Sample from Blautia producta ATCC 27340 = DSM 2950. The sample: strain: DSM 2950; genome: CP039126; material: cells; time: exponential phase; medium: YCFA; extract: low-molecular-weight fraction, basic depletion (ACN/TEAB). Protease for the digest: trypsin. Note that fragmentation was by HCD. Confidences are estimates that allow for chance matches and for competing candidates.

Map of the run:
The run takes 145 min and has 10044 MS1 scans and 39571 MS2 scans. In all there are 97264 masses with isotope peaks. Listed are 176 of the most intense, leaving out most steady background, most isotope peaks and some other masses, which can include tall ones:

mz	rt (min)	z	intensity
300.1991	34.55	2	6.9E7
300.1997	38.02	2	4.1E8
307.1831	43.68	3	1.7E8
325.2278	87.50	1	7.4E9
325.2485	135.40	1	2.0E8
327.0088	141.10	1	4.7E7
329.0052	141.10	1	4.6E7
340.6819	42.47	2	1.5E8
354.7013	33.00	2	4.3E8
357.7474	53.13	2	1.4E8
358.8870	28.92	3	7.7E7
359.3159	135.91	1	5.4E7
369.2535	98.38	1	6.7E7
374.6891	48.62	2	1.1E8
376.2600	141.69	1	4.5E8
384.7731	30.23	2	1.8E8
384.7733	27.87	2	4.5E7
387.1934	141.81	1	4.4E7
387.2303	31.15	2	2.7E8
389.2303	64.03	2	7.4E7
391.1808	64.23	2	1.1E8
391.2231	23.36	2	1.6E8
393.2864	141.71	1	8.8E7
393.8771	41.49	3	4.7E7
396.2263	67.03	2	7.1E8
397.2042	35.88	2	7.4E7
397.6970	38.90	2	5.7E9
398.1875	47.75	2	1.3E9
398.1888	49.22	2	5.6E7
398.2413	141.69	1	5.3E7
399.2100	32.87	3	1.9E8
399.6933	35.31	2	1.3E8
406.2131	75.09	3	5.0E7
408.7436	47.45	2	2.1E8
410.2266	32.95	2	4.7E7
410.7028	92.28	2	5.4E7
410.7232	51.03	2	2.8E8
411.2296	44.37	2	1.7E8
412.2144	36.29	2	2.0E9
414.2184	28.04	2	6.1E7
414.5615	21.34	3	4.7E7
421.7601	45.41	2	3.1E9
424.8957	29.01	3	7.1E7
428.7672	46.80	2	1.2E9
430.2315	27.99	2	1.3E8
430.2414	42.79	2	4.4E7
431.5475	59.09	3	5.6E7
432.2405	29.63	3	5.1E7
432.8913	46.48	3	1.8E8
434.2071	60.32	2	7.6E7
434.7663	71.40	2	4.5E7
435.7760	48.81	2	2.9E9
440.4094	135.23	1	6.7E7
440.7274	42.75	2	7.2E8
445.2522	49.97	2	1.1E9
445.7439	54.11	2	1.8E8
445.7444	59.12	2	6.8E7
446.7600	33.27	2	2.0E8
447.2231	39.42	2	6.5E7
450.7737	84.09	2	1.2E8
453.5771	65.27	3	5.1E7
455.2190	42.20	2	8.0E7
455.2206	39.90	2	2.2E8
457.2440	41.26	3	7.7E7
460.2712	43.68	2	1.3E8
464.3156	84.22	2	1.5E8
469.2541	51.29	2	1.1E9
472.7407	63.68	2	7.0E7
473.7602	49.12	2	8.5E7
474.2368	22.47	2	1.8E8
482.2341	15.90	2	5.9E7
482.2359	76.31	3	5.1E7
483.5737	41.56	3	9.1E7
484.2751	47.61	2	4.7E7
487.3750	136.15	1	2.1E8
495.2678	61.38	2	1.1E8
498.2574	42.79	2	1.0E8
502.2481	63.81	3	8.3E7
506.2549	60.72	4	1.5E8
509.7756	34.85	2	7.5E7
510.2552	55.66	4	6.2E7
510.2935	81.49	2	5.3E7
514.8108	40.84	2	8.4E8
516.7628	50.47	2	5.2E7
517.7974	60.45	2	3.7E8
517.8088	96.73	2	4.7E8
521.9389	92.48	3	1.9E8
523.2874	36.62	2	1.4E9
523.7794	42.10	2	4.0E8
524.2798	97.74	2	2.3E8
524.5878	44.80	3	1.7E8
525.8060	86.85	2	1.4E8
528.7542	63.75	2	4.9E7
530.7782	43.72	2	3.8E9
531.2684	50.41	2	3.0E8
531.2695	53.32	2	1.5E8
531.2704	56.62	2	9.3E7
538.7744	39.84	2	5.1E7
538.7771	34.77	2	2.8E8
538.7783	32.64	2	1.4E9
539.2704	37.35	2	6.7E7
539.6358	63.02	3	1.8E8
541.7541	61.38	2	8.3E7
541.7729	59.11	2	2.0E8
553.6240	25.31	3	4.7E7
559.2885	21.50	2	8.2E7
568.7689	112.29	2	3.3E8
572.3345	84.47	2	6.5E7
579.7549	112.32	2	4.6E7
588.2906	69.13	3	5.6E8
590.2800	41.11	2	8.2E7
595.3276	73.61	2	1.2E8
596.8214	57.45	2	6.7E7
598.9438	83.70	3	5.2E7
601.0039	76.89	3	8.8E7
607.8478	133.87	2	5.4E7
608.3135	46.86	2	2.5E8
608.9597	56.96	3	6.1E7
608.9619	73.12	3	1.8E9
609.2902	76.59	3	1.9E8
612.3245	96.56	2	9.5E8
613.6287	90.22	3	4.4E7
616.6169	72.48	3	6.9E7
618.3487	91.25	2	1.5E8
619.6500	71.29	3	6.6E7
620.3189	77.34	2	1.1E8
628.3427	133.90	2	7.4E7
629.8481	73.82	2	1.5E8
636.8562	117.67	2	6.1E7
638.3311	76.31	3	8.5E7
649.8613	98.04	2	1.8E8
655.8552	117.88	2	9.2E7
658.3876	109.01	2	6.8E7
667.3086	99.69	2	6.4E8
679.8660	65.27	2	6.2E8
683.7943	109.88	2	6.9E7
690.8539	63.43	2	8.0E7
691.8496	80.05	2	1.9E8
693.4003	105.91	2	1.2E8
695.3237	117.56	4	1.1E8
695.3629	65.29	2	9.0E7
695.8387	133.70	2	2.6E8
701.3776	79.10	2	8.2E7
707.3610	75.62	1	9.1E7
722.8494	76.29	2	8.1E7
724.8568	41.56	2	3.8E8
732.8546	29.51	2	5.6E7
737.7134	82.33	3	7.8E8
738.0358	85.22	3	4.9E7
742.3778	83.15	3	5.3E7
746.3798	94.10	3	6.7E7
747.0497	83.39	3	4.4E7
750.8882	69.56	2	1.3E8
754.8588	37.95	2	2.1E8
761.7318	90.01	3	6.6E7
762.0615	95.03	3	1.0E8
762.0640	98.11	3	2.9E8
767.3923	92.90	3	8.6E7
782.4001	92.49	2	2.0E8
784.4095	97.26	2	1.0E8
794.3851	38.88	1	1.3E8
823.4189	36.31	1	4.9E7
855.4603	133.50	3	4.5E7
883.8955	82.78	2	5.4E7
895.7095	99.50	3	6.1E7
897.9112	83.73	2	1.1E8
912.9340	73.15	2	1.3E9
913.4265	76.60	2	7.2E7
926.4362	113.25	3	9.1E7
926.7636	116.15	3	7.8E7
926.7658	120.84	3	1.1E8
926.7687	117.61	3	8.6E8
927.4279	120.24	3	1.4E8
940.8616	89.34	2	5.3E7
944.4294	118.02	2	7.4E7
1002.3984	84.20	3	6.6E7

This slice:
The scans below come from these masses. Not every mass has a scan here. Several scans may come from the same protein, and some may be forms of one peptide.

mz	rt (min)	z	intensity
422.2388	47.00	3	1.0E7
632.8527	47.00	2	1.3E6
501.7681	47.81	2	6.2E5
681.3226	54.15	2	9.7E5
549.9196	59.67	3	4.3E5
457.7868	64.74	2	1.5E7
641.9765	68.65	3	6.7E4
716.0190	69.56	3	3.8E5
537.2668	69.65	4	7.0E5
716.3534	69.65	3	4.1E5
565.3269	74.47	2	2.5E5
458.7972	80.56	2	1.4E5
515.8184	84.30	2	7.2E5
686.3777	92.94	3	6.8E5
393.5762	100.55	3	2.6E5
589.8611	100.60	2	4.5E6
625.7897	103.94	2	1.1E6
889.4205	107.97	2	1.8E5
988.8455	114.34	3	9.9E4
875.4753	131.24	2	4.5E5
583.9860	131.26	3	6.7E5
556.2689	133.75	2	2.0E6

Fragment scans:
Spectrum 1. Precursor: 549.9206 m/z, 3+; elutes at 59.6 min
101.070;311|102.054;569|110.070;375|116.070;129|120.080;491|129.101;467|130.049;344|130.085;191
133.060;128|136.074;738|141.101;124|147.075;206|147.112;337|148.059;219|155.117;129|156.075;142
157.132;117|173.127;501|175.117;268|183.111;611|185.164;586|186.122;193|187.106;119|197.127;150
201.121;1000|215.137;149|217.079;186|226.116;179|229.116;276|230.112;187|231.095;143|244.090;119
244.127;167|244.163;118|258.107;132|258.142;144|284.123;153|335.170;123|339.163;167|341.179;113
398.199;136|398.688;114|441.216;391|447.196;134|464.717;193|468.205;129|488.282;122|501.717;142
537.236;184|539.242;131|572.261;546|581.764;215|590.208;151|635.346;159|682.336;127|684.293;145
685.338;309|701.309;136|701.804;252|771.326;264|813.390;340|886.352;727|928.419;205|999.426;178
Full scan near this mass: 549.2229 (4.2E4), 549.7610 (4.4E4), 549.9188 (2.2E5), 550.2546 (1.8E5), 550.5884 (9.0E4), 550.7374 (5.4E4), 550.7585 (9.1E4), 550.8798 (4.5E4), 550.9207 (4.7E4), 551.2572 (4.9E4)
Ions assigned:
101.07 immonium Q
102.05 a1
110.07 immonium H
136.07 immonium Y
175.12 y1
201.12 a2
229.12 b2
230.11 int QE-28
244.09 int DQ
258.11 int QE
339.16 b3-18
398.20 y6-18^2
398.69 y6-17^2
441.22 y3
464.72 y7^2
468.21 b4-18
537.24 y8-18^2
539.24 b5-18
572.26 y4
581.76 y9^2
685.34 y5
701.31 y11-18^2
701.80 y11-17^2
813.39 y6
928.42 y7
Call: EVQEAYDQIMHER
Match probability: 0.99

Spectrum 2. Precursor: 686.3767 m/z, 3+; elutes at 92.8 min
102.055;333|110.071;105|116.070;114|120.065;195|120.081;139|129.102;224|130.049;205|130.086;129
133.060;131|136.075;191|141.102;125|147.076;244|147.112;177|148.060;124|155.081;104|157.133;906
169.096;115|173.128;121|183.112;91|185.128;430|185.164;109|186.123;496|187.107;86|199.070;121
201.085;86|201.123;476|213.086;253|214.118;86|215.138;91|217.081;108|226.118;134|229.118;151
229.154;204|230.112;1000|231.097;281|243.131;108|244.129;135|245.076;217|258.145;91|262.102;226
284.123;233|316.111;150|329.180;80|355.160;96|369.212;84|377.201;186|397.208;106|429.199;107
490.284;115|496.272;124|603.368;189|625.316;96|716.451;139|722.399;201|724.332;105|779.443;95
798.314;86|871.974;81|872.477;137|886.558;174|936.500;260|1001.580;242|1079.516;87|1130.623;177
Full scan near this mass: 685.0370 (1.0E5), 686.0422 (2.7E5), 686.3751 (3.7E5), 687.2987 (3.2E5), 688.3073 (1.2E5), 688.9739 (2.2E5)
Ions assigned:
102.06 immonium E
129.10 y1-18
130.09 y1-17
147.11 y1
157.13 a2
185.13 b2
258.15 y2-18
316.11 int EDA
377.20 y3
429.20 b4
490.28 y4
603.37 y5
716.45 y6
722.40 y13^2
871.97 y16^2
872.48 y16^2 13C
886.56 y8
936.50 y17^2
1001.58 y9
1130.62 y10
Call: ALEDAIANKEN(+0.98)GIILLTEK via the M+1 peak
Match probability: 0.90

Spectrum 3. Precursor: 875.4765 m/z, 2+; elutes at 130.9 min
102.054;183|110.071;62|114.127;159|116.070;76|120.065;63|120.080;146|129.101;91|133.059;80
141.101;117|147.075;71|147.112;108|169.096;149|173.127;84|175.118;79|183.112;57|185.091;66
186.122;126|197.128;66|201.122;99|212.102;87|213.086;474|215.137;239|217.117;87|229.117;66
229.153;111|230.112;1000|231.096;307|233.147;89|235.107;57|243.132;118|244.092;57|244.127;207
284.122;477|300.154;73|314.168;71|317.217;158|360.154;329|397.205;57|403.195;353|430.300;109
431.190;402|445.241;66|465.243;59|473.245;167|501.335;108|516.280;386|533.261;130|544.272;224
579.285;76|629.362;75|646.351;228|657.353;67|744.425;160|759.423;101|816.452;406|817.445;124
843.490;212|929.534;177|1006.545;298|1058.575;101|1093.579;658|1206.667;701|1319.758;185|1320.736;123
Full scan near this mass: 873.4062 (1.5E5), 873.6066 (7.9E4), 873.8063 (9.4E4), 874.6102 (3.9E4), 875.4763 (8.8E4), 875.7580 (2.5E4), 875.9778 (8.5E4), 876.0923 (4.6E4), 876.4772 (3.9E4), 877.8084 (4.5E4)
Ions assigned:
102.05 immonium E
120.08 immonium F
129.10 y1-18
141.10 a2
147.11 y1
169.10 b2
284.12 b3
314.17 int EAI
317.22 y3
360.15 int PDF
403.20 a4
430.30 y4
431.19 b4
501.34 y5
516.28 a5
544.27 b5
629.36 a6
657.35 b6
744.43 y7
843.49 y8
1006.55 y9
1093.58 y10
1206.67 y11
1319.76 y12
Call: APDFILSYVNEAIGLK
Match probability: 0.99

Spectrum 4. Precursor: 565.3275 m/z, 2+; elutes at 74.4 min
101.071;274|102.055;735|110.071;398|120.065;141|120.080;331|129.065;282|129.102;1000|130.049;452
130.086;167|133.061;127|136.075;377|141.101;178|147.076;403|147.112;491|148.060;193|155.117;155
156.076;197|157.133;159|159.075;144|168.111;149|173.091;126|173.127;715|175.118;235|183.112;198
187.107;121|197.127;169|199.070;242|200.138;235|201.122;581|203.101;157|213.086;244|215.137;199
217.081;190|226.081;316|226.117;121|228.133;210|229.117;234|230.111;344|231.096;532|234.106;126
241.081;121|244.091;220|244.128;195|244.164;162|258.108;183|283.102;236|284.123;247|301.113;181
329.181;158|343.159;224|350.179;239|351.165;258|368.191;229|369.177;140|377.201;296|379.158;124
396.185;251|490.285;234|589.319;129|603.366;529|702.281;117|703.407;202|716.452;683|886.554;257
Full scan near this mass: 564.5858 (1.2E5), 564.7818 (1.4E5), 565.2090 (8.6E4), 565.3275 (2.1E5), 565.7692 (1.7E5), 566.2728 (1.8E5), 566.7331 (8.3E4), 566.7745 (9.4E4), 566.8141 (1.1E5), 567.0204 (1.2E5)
Ions assigned:
102.06 a1
129.10 y1-18
130.09 y1-17
147.11 y1
226.08 b2-18
244.09 b2
283.10 b3-18
301.11 b3
377.20 y3
396.19 b4-18
490.29 y4
603.37 y5
716.45 y6
886.55 y8
Call: ENGIILLTEK
Match probability: 0.99

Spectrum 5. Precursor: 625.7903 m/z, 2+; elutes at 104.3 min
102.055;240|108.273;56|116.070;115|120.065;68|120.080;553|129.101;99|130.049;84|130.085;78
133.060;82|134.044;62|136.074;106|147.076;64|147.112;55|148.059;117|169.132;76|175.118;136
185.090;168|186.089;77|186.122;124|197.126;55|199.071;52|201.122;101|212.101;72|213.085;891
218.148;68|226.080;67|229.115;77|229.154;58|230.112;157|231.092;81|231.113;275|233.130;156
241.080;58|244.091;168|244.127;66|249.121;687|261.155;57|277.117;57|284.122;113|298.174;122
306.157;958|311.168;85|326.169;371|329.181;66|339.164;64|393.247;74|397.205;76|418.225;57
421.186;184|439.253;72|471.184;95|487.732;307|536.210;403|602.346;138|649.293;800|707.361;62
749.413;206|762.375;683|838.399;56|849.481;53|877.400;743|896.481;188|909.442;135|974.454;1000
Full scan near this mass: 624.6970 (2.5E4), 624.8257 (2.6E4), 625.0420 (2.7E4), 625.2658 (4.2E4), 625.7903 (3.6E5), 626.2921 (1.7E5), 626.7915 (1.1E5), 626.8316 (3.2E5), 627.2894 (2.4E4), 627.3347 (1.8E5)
Ions assigned:
102.06 a1
120.08 immonium F
175.12 y1
185.09 int PD-28
201.12 int DI-28
213.09 int PD
229.12 int DI
249.12 a2
277.12 b2
306.16 y2
326.17 int PDI
421.19 y3
439.25 int PDII
471.18 b4-18
487.73 y8^2
536.21 y4
649.29 y5
762.38 y6
877.40 y7
974.45 y8
Call: EFPDIIDDMR
Match probability: 0.99

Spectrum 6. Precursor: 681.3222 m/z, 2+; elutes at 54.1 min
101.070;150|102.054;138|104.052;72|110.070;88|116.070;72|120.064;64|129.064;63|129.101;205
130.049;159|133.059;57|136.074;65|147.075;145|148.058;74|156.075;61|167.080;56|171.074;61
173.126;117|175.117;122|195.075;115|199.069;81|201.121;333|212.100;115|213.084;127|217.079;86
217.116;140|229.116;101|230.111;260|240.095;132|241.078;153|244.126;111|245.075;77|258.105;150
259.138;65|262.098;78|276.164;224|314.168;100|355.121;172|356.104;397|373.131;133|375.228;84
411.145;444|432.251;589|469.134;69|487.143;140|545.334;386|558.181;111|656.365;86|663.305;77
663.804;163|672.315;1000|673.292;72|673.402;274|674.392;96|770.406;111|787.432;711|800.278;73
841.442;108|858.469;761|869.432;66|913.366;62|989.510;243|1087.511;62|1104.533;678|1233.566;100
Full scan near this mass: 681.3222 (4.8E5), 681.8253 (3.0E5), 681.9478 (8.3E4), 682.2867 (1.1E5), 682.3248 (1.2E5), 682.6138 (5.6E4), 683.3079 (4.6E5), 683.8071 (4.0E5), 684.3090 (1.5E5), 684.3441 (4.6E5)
Ions assigned:
101.07 a1
102.05 immonium E
104.05 immonium M
173.13 int VT-28
175.12 y1
201.12 int VT
217.08 int ED-28
230.11 a2
240.10 b2-18
241.08 b2-17
245.08 int ED
258.11 b2
259.14 y2-17
276.16 y2
355.12 b3-18
356.10 b3-17
373.13 b3
375.23 y3
432.25 y4
487.14 b4-17
545.33 y5
558.18 b5-17
656.37 y6-17
672.32 precursor-18^2
770.41 y7-17
787.43 y7
800.28 b7-17
841.44 y8-17
858.47 y8
913.37 b8-17
989.51 y9
1087.51 y10-17
1104.53 y10
1233.57 y11
Call: QEDMANQLGVTR
Match probability: 0.90

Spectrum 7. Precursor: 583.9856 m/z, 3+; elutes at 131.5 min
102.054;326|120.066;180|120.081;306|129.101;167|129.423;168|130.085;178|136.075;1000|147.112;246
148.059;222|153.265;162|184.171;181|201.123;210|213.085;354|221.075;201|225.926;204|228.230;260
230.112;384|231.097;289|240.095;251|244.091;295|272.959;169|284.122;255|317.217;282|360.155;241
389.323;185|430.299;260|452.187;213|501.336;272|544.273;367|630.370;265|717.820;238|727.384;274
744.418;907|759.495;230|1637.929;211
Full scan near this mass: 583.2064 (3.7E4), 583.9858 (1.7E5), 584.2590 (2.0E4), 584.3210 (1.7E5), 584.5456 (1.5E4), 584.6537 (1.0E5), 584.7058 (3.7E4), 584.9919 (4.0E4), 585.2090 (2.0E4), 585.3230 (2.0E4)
Same neutral mass as scan 3, at another charge. Recurring here: scan 3's b3, b5, y1, y3, y4, y5 and y7.
Ions assigned:
102.05 immonium E
120.08 immonium F
129.10 y1-18
130.09 y1-17
136.08 immonium Y
147.11 y1
201.12 int LS
213.09 int PD
244.09 int NE
284.12 b3
317.22 y3
360.16 int PDF
430.30 y4
501.34 y5
544.27 b5
744.42 y7
Call: APDFILSYVNEAIGLK
Match probability: 0.99

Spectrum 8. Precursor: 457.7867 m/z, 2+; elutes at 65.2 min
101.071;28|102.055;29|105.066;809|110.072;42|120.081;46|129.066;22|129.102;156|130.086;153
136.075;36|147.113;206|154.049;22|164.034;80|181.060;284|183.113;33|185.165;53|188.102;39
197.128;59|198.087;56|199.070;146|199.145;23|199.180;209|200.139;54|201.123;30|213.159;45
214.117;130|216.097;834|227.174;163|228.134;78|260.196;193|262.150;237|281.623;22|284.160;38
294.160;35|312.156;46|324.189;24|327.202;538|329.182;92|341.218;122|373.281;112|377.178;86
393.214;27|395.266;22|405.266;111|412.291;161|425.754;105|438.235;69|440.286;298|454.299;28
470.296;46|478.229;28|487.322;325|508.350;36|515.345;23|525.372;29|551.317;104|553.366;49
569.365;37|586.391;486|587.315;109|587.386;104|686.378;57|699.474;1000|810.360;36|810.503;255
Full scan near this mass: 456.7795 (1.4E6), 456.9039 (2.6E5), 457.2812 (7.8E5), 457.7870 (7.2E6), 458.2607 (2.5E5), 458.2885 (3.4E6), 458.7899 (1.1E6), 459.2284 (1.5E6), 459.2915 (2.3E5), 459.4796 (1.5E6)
Ions assigned:
101.07 immonium Q
129.10 y1-18
130.09 y1-17
147.11 y1
185.17 int LV-28
188.10 a2
198.09 b2-18
199.07 b2-17
199.18 int LL-28
200.14 int NL-28
213.16 int LV
214.12 int VN
216.10 b2
227.17 int LL
228.13 int NL
260.20 y2
312.16 b3-17
327.20 int LVN
329.18 b3
341.22 int QLV
373.28 y3
440.29 int LVNL
470.30 y4-17
487.32 y4
569.37 y5-17
586.39 y5
699.47 y6
810.50 y7-17
Call: SQLVNLLK
Match probability: 0.99

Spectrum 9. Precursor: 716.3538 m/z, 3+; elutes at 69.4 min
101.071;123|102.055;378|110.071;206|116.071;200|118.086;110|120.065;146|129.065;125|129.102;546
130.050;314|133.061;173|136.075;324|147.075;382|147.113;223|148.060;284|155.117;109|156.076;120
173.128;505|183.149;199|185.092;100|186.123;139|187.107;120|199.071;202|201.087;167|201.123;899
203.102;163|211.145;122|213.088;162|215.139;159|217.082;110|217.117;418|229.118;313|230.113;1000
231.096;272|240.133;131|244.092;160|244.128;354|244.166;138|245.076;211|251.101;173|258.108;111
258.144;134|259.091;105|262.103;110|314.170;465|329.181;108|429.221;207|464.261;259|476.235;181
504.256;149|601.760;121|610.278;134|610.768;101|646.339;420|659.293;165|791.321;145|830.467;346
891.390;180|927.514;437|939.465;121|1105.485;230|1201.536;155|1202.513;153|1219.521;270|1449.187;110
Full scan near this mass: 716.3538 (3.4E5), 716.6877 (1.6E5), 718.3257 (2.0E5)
Ions assigned:
102.06 immonium E
110.07 immonium H
129.10 y1-18
136.08 immonium Y
147.11 y1
203.10 y3^2
258.14 y2-18
314.17 int LAE
429.22 b3
464.26 y9^2
476.24 y4
601.76 b10-17^2
610.28 b10^2
646.34 y6
830.47 y8
891.39 b7
927.51 y9
1105.49 b9
1201.54 b10-18
1202.51 b10-17
1219.52 b10
Call: KYHPDSYVDNPLAGLAEEK via the M+1 peak
Match probability: 0.98

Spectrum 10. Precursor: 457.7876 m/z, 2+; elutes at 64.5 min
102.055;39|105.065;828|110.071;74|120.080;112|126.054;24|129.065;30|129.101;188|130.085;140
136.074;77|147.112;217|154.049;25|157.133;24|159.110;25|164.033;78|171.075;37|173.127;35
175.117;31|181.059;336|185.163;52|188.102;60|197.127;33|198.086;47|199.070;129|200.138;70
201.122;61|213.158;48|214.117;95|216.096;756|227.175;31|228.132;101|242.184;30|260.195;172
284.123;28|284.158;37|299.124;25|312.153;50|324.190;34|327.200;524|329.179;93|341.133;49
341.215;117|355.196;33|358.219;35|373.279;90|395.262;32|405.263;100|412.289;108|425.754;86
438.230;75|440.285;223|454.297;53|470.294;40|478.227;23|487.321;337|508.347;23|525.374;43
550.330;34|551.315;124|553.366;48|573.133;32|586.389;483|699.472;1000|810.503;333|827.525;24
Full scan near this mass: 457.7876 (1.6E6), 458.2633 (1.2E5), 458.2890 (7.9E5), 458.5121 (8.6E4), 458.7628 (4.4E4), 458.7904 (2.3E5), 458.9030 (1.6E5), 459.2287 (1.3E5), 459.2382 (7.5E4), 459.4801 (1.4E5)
Same precursor as scan 8. The peaks in common include that scan's b2, b3, y1, y2, y3, y4, y5 and y6.
Ions assigned:
129.10 y1-18
130.09 y1-17
147.11 y1
185.16 int LV-28
188.10 a2
198.09 b2-18
199.07 b2-17
200.14 int NL-28
213.16 int LV
214.12 int VN
216.10 b2
227.18 int LL
228.13 int NL
242.18 y2-18
260.20 y2
312.15 b3-17
327.20 int LVN
329.18 b3
341.22 int QLV
373.28 y3
440.29 int LVNL
470.29 y4-17
487.32 y4
586.39 y5
699.47 y6
810.50 y7-17
827.53 y7
Call: SQLVNLLK
Match probability: 0.99

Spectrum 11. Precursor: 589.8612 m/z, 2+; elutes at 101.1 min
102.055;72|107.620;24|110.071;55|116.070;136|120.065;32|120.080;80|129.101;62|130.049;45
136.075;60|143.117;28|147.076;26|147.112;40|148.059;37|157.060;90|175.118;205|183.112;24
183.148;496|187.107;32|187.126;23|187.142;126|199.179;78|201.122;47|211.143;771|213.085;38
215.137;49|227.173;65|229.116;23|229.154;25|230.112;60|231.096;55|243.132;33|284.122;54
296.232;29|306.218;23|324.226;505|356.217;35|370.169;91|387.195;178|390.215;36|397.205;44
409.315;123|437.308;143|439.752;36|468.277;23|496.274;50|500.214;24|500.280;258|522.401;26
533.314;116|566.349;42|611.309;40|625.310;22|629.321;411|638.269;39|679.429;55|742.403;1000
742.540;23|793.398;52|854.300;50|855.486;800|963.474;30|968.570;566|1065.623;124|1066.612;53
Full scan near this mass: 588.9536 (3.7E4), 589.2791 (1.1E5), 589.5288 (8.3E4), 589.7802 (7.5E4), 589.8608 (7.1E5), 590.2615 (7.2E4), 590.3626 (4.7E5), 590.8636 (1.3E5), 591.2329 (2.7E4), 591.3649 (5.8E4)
Ions assigned:
102.06 immonium E
175.12 y1
183.15 a2
199.18 int LI-28
211.14 b2
213.09 int PD
215.14 int IE-28
227.17 int LI
243.13 int IE
296.23 a3
306.22 b3-18
324.23 b3
356.22 int IIE
370.17 y3-17
387.20 y3
409.32 a4
437.31 b4
500.28 y4
533.31 y9^2
566.35 int PLIIE
611.31 y5-18
629.32 y5
679.43 b6
742.40 y6
855.49 y7
968.57 y8
1065.62 y9
Call: LPLIIEIPDR
Match probability: 0.99

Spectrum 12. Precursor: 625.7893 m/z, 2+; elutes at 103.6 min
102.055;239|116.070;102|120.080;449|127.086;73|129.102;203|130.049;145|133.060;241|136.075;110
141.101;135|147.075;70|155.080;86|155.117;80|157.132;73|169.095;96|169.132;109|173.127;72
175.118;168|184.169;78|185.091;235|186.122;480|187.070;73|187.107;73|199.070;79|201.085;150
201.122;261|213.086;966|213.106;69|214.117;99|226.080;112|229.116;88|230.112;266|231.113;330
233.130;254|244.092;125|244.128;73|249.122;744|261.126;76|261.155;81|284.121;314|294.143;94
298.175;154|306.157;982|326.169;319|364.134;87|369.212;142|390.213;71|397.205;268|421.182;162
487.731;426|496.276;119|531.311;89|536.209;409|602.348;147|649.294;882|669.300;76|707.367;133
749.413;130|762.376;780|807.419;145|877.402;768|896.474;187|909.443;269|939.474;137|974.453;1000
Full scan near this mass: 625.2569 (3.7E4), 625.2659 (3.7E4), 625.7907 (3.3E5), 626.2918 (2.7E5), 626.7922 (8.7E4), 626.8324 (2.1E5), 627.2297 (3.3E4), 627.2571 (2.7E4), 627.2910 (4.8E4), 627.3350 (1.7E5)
Same precursor as scan 5. Shared peaks include scan 5's y2, y3, y4, y5, y6, y7, y8 and y8^2.
Ions assigned:
102.06 a1
120.08 immonium F
175.12 y1
185.09 int PD-28
201.12 int DI-28
213.09 int PD
229.12 int DI
249.12 a2
306.16 y2
326.17 int PDI
421.18 y3
487.73 y8^2
536.21 y4
649.29 y5
669.30 int PDIIDD
762.38 y6
877.40 y7
974.45 y8
Call: EFPDIIDDMR
Match probability: 0.99

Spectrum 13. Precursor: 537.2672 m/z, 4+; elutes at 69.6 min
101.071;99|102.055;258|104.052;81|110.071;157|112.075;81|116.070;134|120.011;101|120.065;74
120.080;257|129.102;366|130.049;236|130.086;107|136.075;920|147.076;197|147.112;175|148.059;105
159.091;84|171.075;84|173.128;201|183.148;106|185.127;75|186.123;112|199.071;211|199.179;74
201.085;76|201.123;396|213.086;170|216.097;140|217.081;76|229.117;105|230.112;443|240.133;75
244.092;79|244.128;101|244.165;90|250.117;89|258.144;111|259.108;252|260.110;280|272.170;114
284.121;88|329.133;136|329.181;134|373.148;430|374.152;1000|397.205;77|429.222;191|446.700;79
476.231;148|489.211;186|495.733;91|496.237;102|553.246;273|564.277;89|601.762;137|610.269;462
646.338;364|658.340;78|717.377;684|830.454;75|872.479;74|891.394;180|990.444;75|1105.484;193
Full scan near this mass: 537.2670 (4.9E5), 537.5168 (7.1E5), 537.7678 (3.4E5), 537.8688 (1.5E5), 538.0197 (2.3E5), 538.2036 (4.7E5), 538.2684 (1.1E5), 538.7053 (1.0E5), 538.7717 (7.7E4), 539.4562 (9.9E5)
Ions assigned:
102.06 immonium E
110.07 immonium H
129.10 y1-18
130.09 y1-17
136.08 immonium Y
147.11 y1
230.11 y4-17^2
258.14 y2-18
429.22 b3
476.23 y4
495.73 b8^2
496.24 b8^2 13C
553.25 b9^2
601.76 b10-17^2
610.27 b10^2
646.34 y6
717.38 y7
830.45 y8
891.39 b7
990.44 b8
1105.48 b9
Call: KYHPDSYVDNPLAGLAEEK
Match probability: 0.99

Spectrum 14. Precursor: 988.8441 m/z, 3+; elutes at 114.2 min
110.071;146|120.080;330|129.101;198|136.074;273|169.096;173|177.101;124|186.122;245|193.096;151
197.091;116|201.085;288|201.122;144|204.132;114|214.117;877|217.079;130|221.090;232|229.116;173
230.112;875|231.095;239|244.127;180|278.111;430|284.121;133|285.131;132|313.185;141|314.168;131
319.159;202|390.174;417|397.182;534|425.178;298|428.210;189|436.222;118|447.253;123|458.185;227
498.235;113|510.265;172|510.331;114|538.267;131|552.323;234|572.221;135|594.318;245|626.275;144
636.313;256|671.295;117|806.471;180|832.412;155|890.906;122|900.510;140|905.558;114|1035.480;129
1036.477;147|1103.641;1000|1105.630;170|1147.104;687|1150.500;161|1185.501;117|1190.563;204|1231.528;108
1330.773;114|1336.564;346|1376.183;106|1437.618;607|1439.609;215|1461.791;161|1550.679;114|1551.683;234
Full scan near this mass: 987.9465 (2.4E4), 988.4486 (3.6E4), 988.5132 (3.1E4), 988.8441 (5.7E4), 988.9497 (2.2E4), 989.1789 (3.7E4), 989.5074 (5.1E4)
Ions assigned:
120.08 immonium F
129.10 y1-18
136.07 immonium Y
186.12 a2
197.09 b2-17
204.13 y2
214.12 b2
313.19 b3
319.16 y3
428.21 b4
447.25 y4
458.19 int NVDE
552.32 y10^2
594.32 y5
671.30 b6
806.47 y7
1103.64 y10
1147.10 y22^2
1330.77 y12
1461.79 y13
Call: VNVDENPGLASSYGVMNIPTVLVFKN(+0.98)GK via the M+1 peak
Match probability: 0.90

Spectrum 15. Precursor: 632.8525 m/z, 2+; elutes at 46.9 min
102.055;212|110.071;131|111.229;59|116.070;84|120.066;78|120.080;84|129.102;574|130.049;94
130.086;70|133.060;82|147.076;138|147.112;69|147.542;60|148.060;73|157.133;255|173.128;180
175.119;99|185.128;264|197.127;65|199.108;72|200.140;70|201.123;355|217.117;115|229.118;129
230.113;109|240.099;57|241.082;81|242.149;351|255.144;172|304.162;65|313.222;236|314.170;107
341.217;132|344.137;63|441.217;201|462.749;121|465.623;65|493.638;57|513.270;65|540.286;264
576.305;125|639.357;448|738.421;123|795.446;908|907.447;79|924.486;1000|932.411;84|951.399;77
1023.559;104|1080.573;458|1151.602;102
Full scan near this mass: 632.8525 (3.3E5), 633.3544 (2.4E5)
Ions assigned:
102.06 immonium E
110.07 immonium H
157.13 a2
175.12 y1
185.13 b2
201.12 int VE-28
229.12 int VE
242.15 b3
304.16 y2
313.22 a4
341.22 b4
441.22 y3
462.75 y8^2
540.29 y4
576.31 y11^2
639.36 y5
738.42 y6
795.45 y7
907.45 y8-17
924.49 y8
1023.56 y9
1080.57 y10
1151.60 y11
Call: LAGVEGVVVHER
Match probability: 0.99

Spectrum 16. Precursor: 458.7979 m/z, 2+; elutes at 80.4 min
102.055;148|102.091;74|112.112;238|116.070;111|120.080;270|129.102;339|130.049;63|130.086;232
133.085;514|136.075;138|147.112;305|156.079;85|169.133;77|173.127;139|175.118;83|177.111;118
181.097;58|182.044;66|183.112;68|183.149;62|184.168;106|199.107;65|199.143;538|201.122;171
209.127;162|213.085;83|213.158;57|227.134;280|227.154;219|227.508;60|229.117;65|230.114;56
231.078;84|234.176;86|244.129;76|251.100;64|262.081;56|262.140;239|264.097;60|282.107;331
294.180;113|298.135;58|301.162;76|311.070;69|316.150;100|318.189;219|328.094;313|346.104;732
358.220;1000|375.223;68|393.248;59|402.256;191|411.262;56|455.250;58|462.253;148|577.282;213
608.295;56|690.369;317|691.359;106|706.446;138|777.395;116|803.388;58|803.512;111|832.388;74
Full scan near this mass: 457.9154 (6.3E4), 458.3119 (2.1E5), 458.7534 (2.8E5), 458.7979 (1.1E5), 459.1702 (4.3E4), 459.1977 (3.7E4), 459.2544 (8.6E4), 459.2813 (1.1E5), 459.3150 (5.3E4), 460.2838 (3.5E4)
Ions assigned:
120.08 immonium F
129.10 y1-18
130.09 y1-17
147.11 y1
183.15 a2
294.18 y2
393.25 y3
402.26 y7^2
411.26 b4
706.45 y6
Call: IPTVLVFK
Match probability: 0.90

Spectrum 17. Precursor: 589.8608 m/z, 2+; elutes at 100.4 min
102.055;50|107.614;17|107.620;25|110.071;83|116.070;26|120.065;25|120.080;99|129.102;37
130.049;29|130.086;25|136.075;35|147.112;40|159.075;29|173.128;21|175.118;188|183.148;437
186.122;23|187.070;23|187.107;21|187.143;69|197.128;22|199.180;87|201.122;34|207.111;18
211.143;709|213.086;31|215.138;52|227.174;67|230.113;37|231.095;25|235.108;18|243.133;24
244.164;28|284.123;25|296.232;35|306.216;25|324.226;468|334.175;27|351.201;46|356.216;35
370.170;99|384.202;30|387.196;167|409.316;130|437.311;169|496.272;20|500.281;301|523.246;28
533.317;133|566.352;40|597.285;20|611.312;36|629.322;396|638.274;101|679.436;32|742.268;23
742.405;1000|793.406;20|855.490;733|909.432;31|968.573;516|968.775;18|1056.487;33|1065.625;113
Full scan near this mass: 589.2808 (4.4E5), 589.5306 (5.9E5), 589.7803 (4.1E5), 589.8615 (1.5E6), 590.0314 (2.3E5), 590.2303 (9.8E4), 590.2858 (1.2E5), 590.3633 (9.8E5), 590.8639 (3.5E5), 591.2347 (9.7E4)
The same precursor as scan 11. Shared peaks include scan 11's y3, y4, y5, y6, y7, y8, y9 and y9^2.
Ions assigned:
102.06 immonium E
175.12 y1
183.15 a2
199.18 int LI-28
211.14 b2
213.09 int PD
215.14 int IE-28
227.17 int LI
243.13 int IE
296.23 a3
306.22 b3-18
324.23 b3
356.22 int IIE
370.17 y3-17
387.20 y3
409.32 a4
437.31 b4
500.28 y4
533.32 y9^2
566.35 int PLIIE
611.31 y5-18
629.32 y5
679.44 b6
742.41 y6
855.49 y7
968.57 y8
1065.63 y9
Call: LPLIIEIPDR
Match probability: 0.99

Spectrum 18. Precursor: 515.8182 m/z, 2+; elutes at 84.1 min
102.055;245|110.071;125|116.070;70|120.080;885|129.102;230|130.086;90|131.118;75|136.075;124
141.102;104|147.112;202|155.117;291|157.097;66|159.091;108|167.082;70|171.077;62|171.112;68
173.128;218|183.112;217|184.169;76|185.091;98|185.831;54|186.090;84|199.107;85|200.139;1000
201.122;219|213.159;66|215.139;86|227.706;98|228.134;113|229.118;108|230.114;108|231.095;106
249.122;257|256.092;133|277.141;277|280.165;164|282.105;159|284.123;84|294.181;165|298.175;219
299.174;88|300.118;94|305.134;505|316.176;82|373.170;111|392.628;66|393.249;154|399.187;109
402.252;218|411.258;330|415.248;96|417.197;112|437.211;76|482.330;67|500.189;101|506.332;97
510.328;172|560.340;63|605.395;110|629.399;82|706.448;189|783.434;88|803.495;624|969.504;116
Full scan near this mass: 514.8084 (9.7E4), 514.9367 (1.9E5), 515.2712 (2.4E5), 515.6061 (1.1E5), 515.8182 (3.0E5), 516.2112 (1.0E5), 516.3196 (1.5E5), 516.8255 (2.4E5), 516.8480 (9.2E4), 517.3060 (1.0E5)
Compared with scan 16, this peptide measures about 114.04 Da heavier. The peaks in common include scan 16's y1, y2, y3, y6 and y7^2.
Ions assigned:
120.08 immonium F
129.10 y1-18
130.09 y1-17
147.11 y1
200.14 a2
228.13 b2
280.17 int PTV-18
294.18 y2
298.18 int PTV
393.25 y3
402.25 y7^2
411.26 int IPTV
506.33 y4
510.33 int PTVLV
605.40 y5
706.45 y6
803.50 y7
Call: NIPTVLVFK
Match probability: 0.99

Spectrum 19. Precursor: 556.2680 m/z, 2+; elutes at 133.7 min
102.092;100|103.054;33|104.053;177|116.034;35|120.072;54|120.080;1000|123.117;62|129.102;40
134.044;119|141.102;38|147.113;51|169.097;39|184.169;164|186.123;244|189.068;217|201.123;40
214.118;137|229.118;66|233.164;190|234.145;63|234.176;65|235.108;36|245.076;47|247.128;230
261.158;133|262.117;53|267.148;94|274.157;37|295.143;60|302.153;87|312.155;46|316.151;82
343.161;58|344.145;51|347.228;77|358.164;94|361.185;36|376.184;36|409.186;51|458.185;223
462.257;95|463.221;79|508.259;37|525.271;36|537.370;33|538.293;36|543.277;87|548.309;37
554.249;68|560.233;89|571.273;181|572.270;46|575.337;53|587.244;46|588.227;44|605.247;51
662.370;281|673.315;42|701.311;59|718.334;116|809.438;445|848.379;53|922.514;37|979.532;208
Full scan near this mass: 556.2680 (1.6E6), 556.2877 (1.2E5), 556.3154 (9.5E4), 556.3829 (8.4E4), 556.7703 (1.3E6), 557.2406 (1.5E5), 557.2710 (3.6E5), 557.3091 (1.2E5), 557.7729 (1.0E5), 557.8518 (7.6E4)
Ions assigned:
116.03 y1-18
120.08 immonium F
134.04 y1
186.12 a2
214.12 b2
229.12 y2-18
247.13 y2
343.16 b3
344.15 int VED
376.18 y3-18
458.19 b4
543.28 a5
554.25 b5-17
571.27 b5
701.31 b6-17
718.33 b6
848.38 b7-17
Call: NVEDIFFLD
Match probability: 0.99

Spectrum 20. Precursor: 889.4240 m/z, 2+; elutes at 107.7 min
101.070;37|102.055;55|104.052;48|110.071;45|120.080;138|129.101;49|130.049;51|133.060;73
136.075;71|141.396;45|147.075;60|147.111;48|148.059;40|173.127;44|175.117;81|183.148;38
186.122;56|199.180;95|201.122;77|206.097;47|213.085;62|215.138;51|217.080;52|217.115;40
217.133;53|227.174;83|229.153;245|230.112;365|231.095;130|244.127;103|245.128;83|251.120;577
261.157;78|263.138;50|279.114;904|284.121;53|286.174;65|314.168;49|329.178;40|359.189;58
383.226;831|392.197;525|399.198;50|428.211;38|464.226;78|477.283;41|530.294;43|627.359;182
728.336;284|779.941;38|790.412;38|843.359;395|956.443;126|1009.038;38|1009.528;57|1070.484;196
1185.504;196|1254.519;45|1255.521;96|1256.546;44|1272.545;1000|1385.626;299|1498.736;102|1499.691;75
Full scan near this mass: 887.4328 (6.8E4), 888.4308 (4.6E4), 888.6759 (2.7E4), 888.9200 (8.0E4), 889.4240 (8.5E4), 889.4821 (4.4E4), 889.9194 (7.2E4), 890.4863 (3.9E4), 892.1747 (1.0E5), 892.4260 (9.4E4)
Ions assigned:
104.05 immonium M
120.08 immonium F
136.08 immonium Y
173.13 int IS-28
175.12 y1
199.18 int LI-28
201.12 int IS
217.08 int DT
227.17 int LI
251.12 a2
261.16 int FL
279.11 b2
392.20 b3
464.23 y4
728.34 y6
843.36 y7
956.44 y8
1070.48 y9
1185.50 y10
1255.52 y11-17
1272.55 y11
1385.63 y12
Call: MFLISDNIDTYTGMR via the M+1 peak
Match probability: 0.99

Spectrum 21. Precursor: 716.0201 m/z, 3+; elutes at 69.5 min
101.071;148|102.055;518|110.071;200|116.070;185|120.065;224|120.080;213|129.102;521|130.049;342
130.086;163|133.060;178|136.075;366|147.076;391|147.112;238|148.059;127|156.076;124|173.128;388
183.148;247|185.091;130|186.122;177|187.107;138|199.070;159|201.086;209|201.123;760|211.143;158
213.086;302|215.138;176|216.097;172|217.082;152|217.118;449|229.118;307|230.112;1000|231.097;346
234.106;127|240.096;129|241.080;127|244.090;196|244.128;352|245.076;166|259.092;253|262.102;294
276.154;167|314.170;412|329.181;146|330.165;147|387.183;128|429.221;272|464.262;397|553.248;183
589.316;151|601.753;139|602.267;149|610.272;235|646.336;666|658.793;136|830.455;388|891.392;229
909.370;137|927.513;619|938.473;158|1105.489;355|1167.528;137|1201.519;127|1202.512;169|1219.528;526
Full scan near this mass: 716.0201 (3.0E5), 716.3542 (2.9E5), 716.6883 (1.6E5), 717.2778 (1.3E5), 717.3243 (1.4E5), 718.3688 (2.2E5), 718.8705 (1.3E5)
Same neutral mass as scan 13, at another charge and at about the same time. The peaks in common include scan 13's b3, b7, b9, b9^2, b10^2, y1, y6 and y8.
Ions assigned:
102.06 immonium E
110.07 immonium H
129.10 y1-18
130.09 y1-17
136.08 immonium Y
147.11 y1
183.15 int PL-28
185.09 int PD-28
201.09 int AE
211.14 int PL
213.09 int PD
231.10 int EE-28
241.08 int EE-18
259.09 int EE
276.15 y2
314.17 int LAE
387.18 y3-18
429.22 b3
464.26 y9^2
553.25 b9^2
589.32 y5
601.75 b10-17^2
610.27 b10^2
646.34 y6
658.79 b11^2
830.46 y8
891.39 b7
927.51 y9
1105.49 b9
1201.52 b10-18
1202.51 b10-17
1219.53 b10
Call: KYHPDSYVDNPLAGLAEEK
Match probability: 0.99

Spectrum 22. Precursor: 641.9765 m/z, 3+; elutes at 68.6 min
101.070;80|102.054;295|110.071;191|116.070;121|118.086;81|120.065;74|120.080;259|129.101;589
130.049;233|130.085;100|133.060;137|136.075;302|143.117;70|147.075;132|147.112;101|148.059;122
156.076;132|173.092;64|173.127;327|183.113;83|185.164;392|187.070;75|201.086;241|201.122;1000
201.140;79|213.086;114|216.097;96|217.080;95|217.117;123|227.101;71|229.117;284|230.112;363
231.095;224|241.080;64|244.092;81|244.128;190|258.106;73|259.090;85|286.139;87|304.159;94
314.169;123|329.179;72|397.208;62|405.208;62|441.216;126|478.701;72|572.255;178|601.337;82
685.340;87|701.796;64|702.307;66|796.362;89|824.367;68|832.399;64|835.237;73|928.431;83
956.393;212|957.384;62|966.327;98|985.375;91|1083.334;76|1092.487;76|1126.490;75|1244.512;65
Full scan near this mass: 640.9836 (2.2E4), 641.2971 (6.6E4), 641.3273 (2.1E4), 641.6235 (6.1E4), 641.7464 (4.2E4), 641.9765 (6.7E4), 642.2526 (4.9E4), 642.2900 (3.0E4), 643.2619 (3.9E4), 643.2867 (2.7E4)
Ions assigned:
101.07 immonium Q
102.05 immonium E
110.07 immonium H
120.08 immonium F
136.08 immonium Y
244.13 b4-17^2
304.16 y2
405.21 b3
441.22 y3
572.26 y4
685.34 y5
701.80 y11-17^2
824.37 y13^2
928.43 y7
1092.49 b9-18
Call: FKEVQEAYDQIMHER via the M+1 peak
Match probability: 0.95

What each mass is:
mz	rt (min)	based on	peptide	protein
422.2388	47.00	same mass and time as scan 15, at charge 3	LAGVEGVVVHER	ATP synthase subunit F (A0ABX6JBW7)
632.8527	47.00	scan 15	LAGVEGVVVHER	ATP synthase subunit F (A0ABX6JBW7)
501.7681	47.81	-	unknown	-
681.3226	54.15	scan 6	QEDMANQLGVTR	Helix-turn-helix transcriptional regulator (A0ABX6JGZ7)
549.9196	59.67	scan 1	EVQEAYDQIMHER	J domain-containing protein (A0ABX6J9E1)
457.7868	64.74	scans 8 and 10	SQLVNLLK	trxA
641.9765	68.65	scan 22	FKEVQEAYDQIMHER via the M+1 peak	J domain-containing protein (A0ABX6J9E1)
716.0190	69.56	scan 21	KYHPDSYVDNPLAGLAEEK	J domain-containing protein (A0ABX6J9E1)
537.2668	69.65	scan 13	KYHPDSYVDNPLAGLAEEK	J domain-containing protein (A0ABX6J9E1)
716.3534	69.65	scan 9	KYHPDSYVDNPLAGLAEEK via the M+1 peak	J domain-containing protein (A0ABX6J9E1)
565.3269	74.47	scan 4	ENGIILLTEK	ATP synthase subunit F (A0ABX6JBW7)
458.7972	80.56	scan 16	IPTVLVFK	trxA
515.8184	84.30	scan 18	NIPTVLVFK	trxA
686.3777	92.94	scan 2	ALEDAIANKEN(+0.98)GIILLTEK via the M+1 peak	ATP synthase subunit F (A0ABX6JBW7)
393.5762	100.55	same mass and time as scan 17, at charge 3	LPLIIEIPDR	ATP synthase subunit F (A0ABX6JBW7)
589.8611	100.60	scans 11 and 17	LPLIIEIPDR	ATP synthase subunit F (A0ABX6JBW7)
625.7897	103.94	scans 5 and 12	EFPDIIDDMR	ATP synthase subunit F (A0ABX6JBW7)
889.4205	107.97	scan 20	MFLISDNIDTYTGMR via the M+1 peak	ATP synthase subunit F (A0ABX6JBW7)
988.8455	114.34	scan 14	VNVDENPGLASSYGVMNIPTVLVFKN(+0.98)GK via the M+1 peak	trxA
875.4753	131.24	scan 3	APDFILSYVNEAIGLK	ATP synthase subunit F (A0ABX6JBW7)
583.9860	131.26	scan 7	APDFILSYVNEAIGLK	ATP synthase subunit F (A0ABX6JBW7)
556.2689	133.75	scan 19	NVEDIFFLD	Helix-turn-helix transcriptional regulator (A0ABX6JGZ7)

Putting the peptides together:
- Scans 1, 9, 13, 21 and 22: 3 peptides of J domain-containing protein (GXM18_07295, A0ABX6J9E1). These scans cover residues 30-63 of its 217 residues.
- Scans 2, 3, 4, 5, 7, 11, 12, 15, 17 and 20: 7 peptides of ATP synthase subunit F (GXM18_13065, A0ABX6JBW7). These scans cover residues 3-29, 35-53, 57-66, 71-80 and 86-101 of its 102 residues.
- Scans 6 and 19: 2 peptides of Helix-turn-helix transcriptional regulator (GXM18_25990, A0ABX6JGZ7). These scans cover residues 16-27 and 55-63 of its 63 residues.
- Scans 8, 10, 14, 16 and 18: 4 peptides of Thioredoxin (trxA, A0ABX6J4H9). These scans cover residues 56-83 and 95-102 of its 102 residues.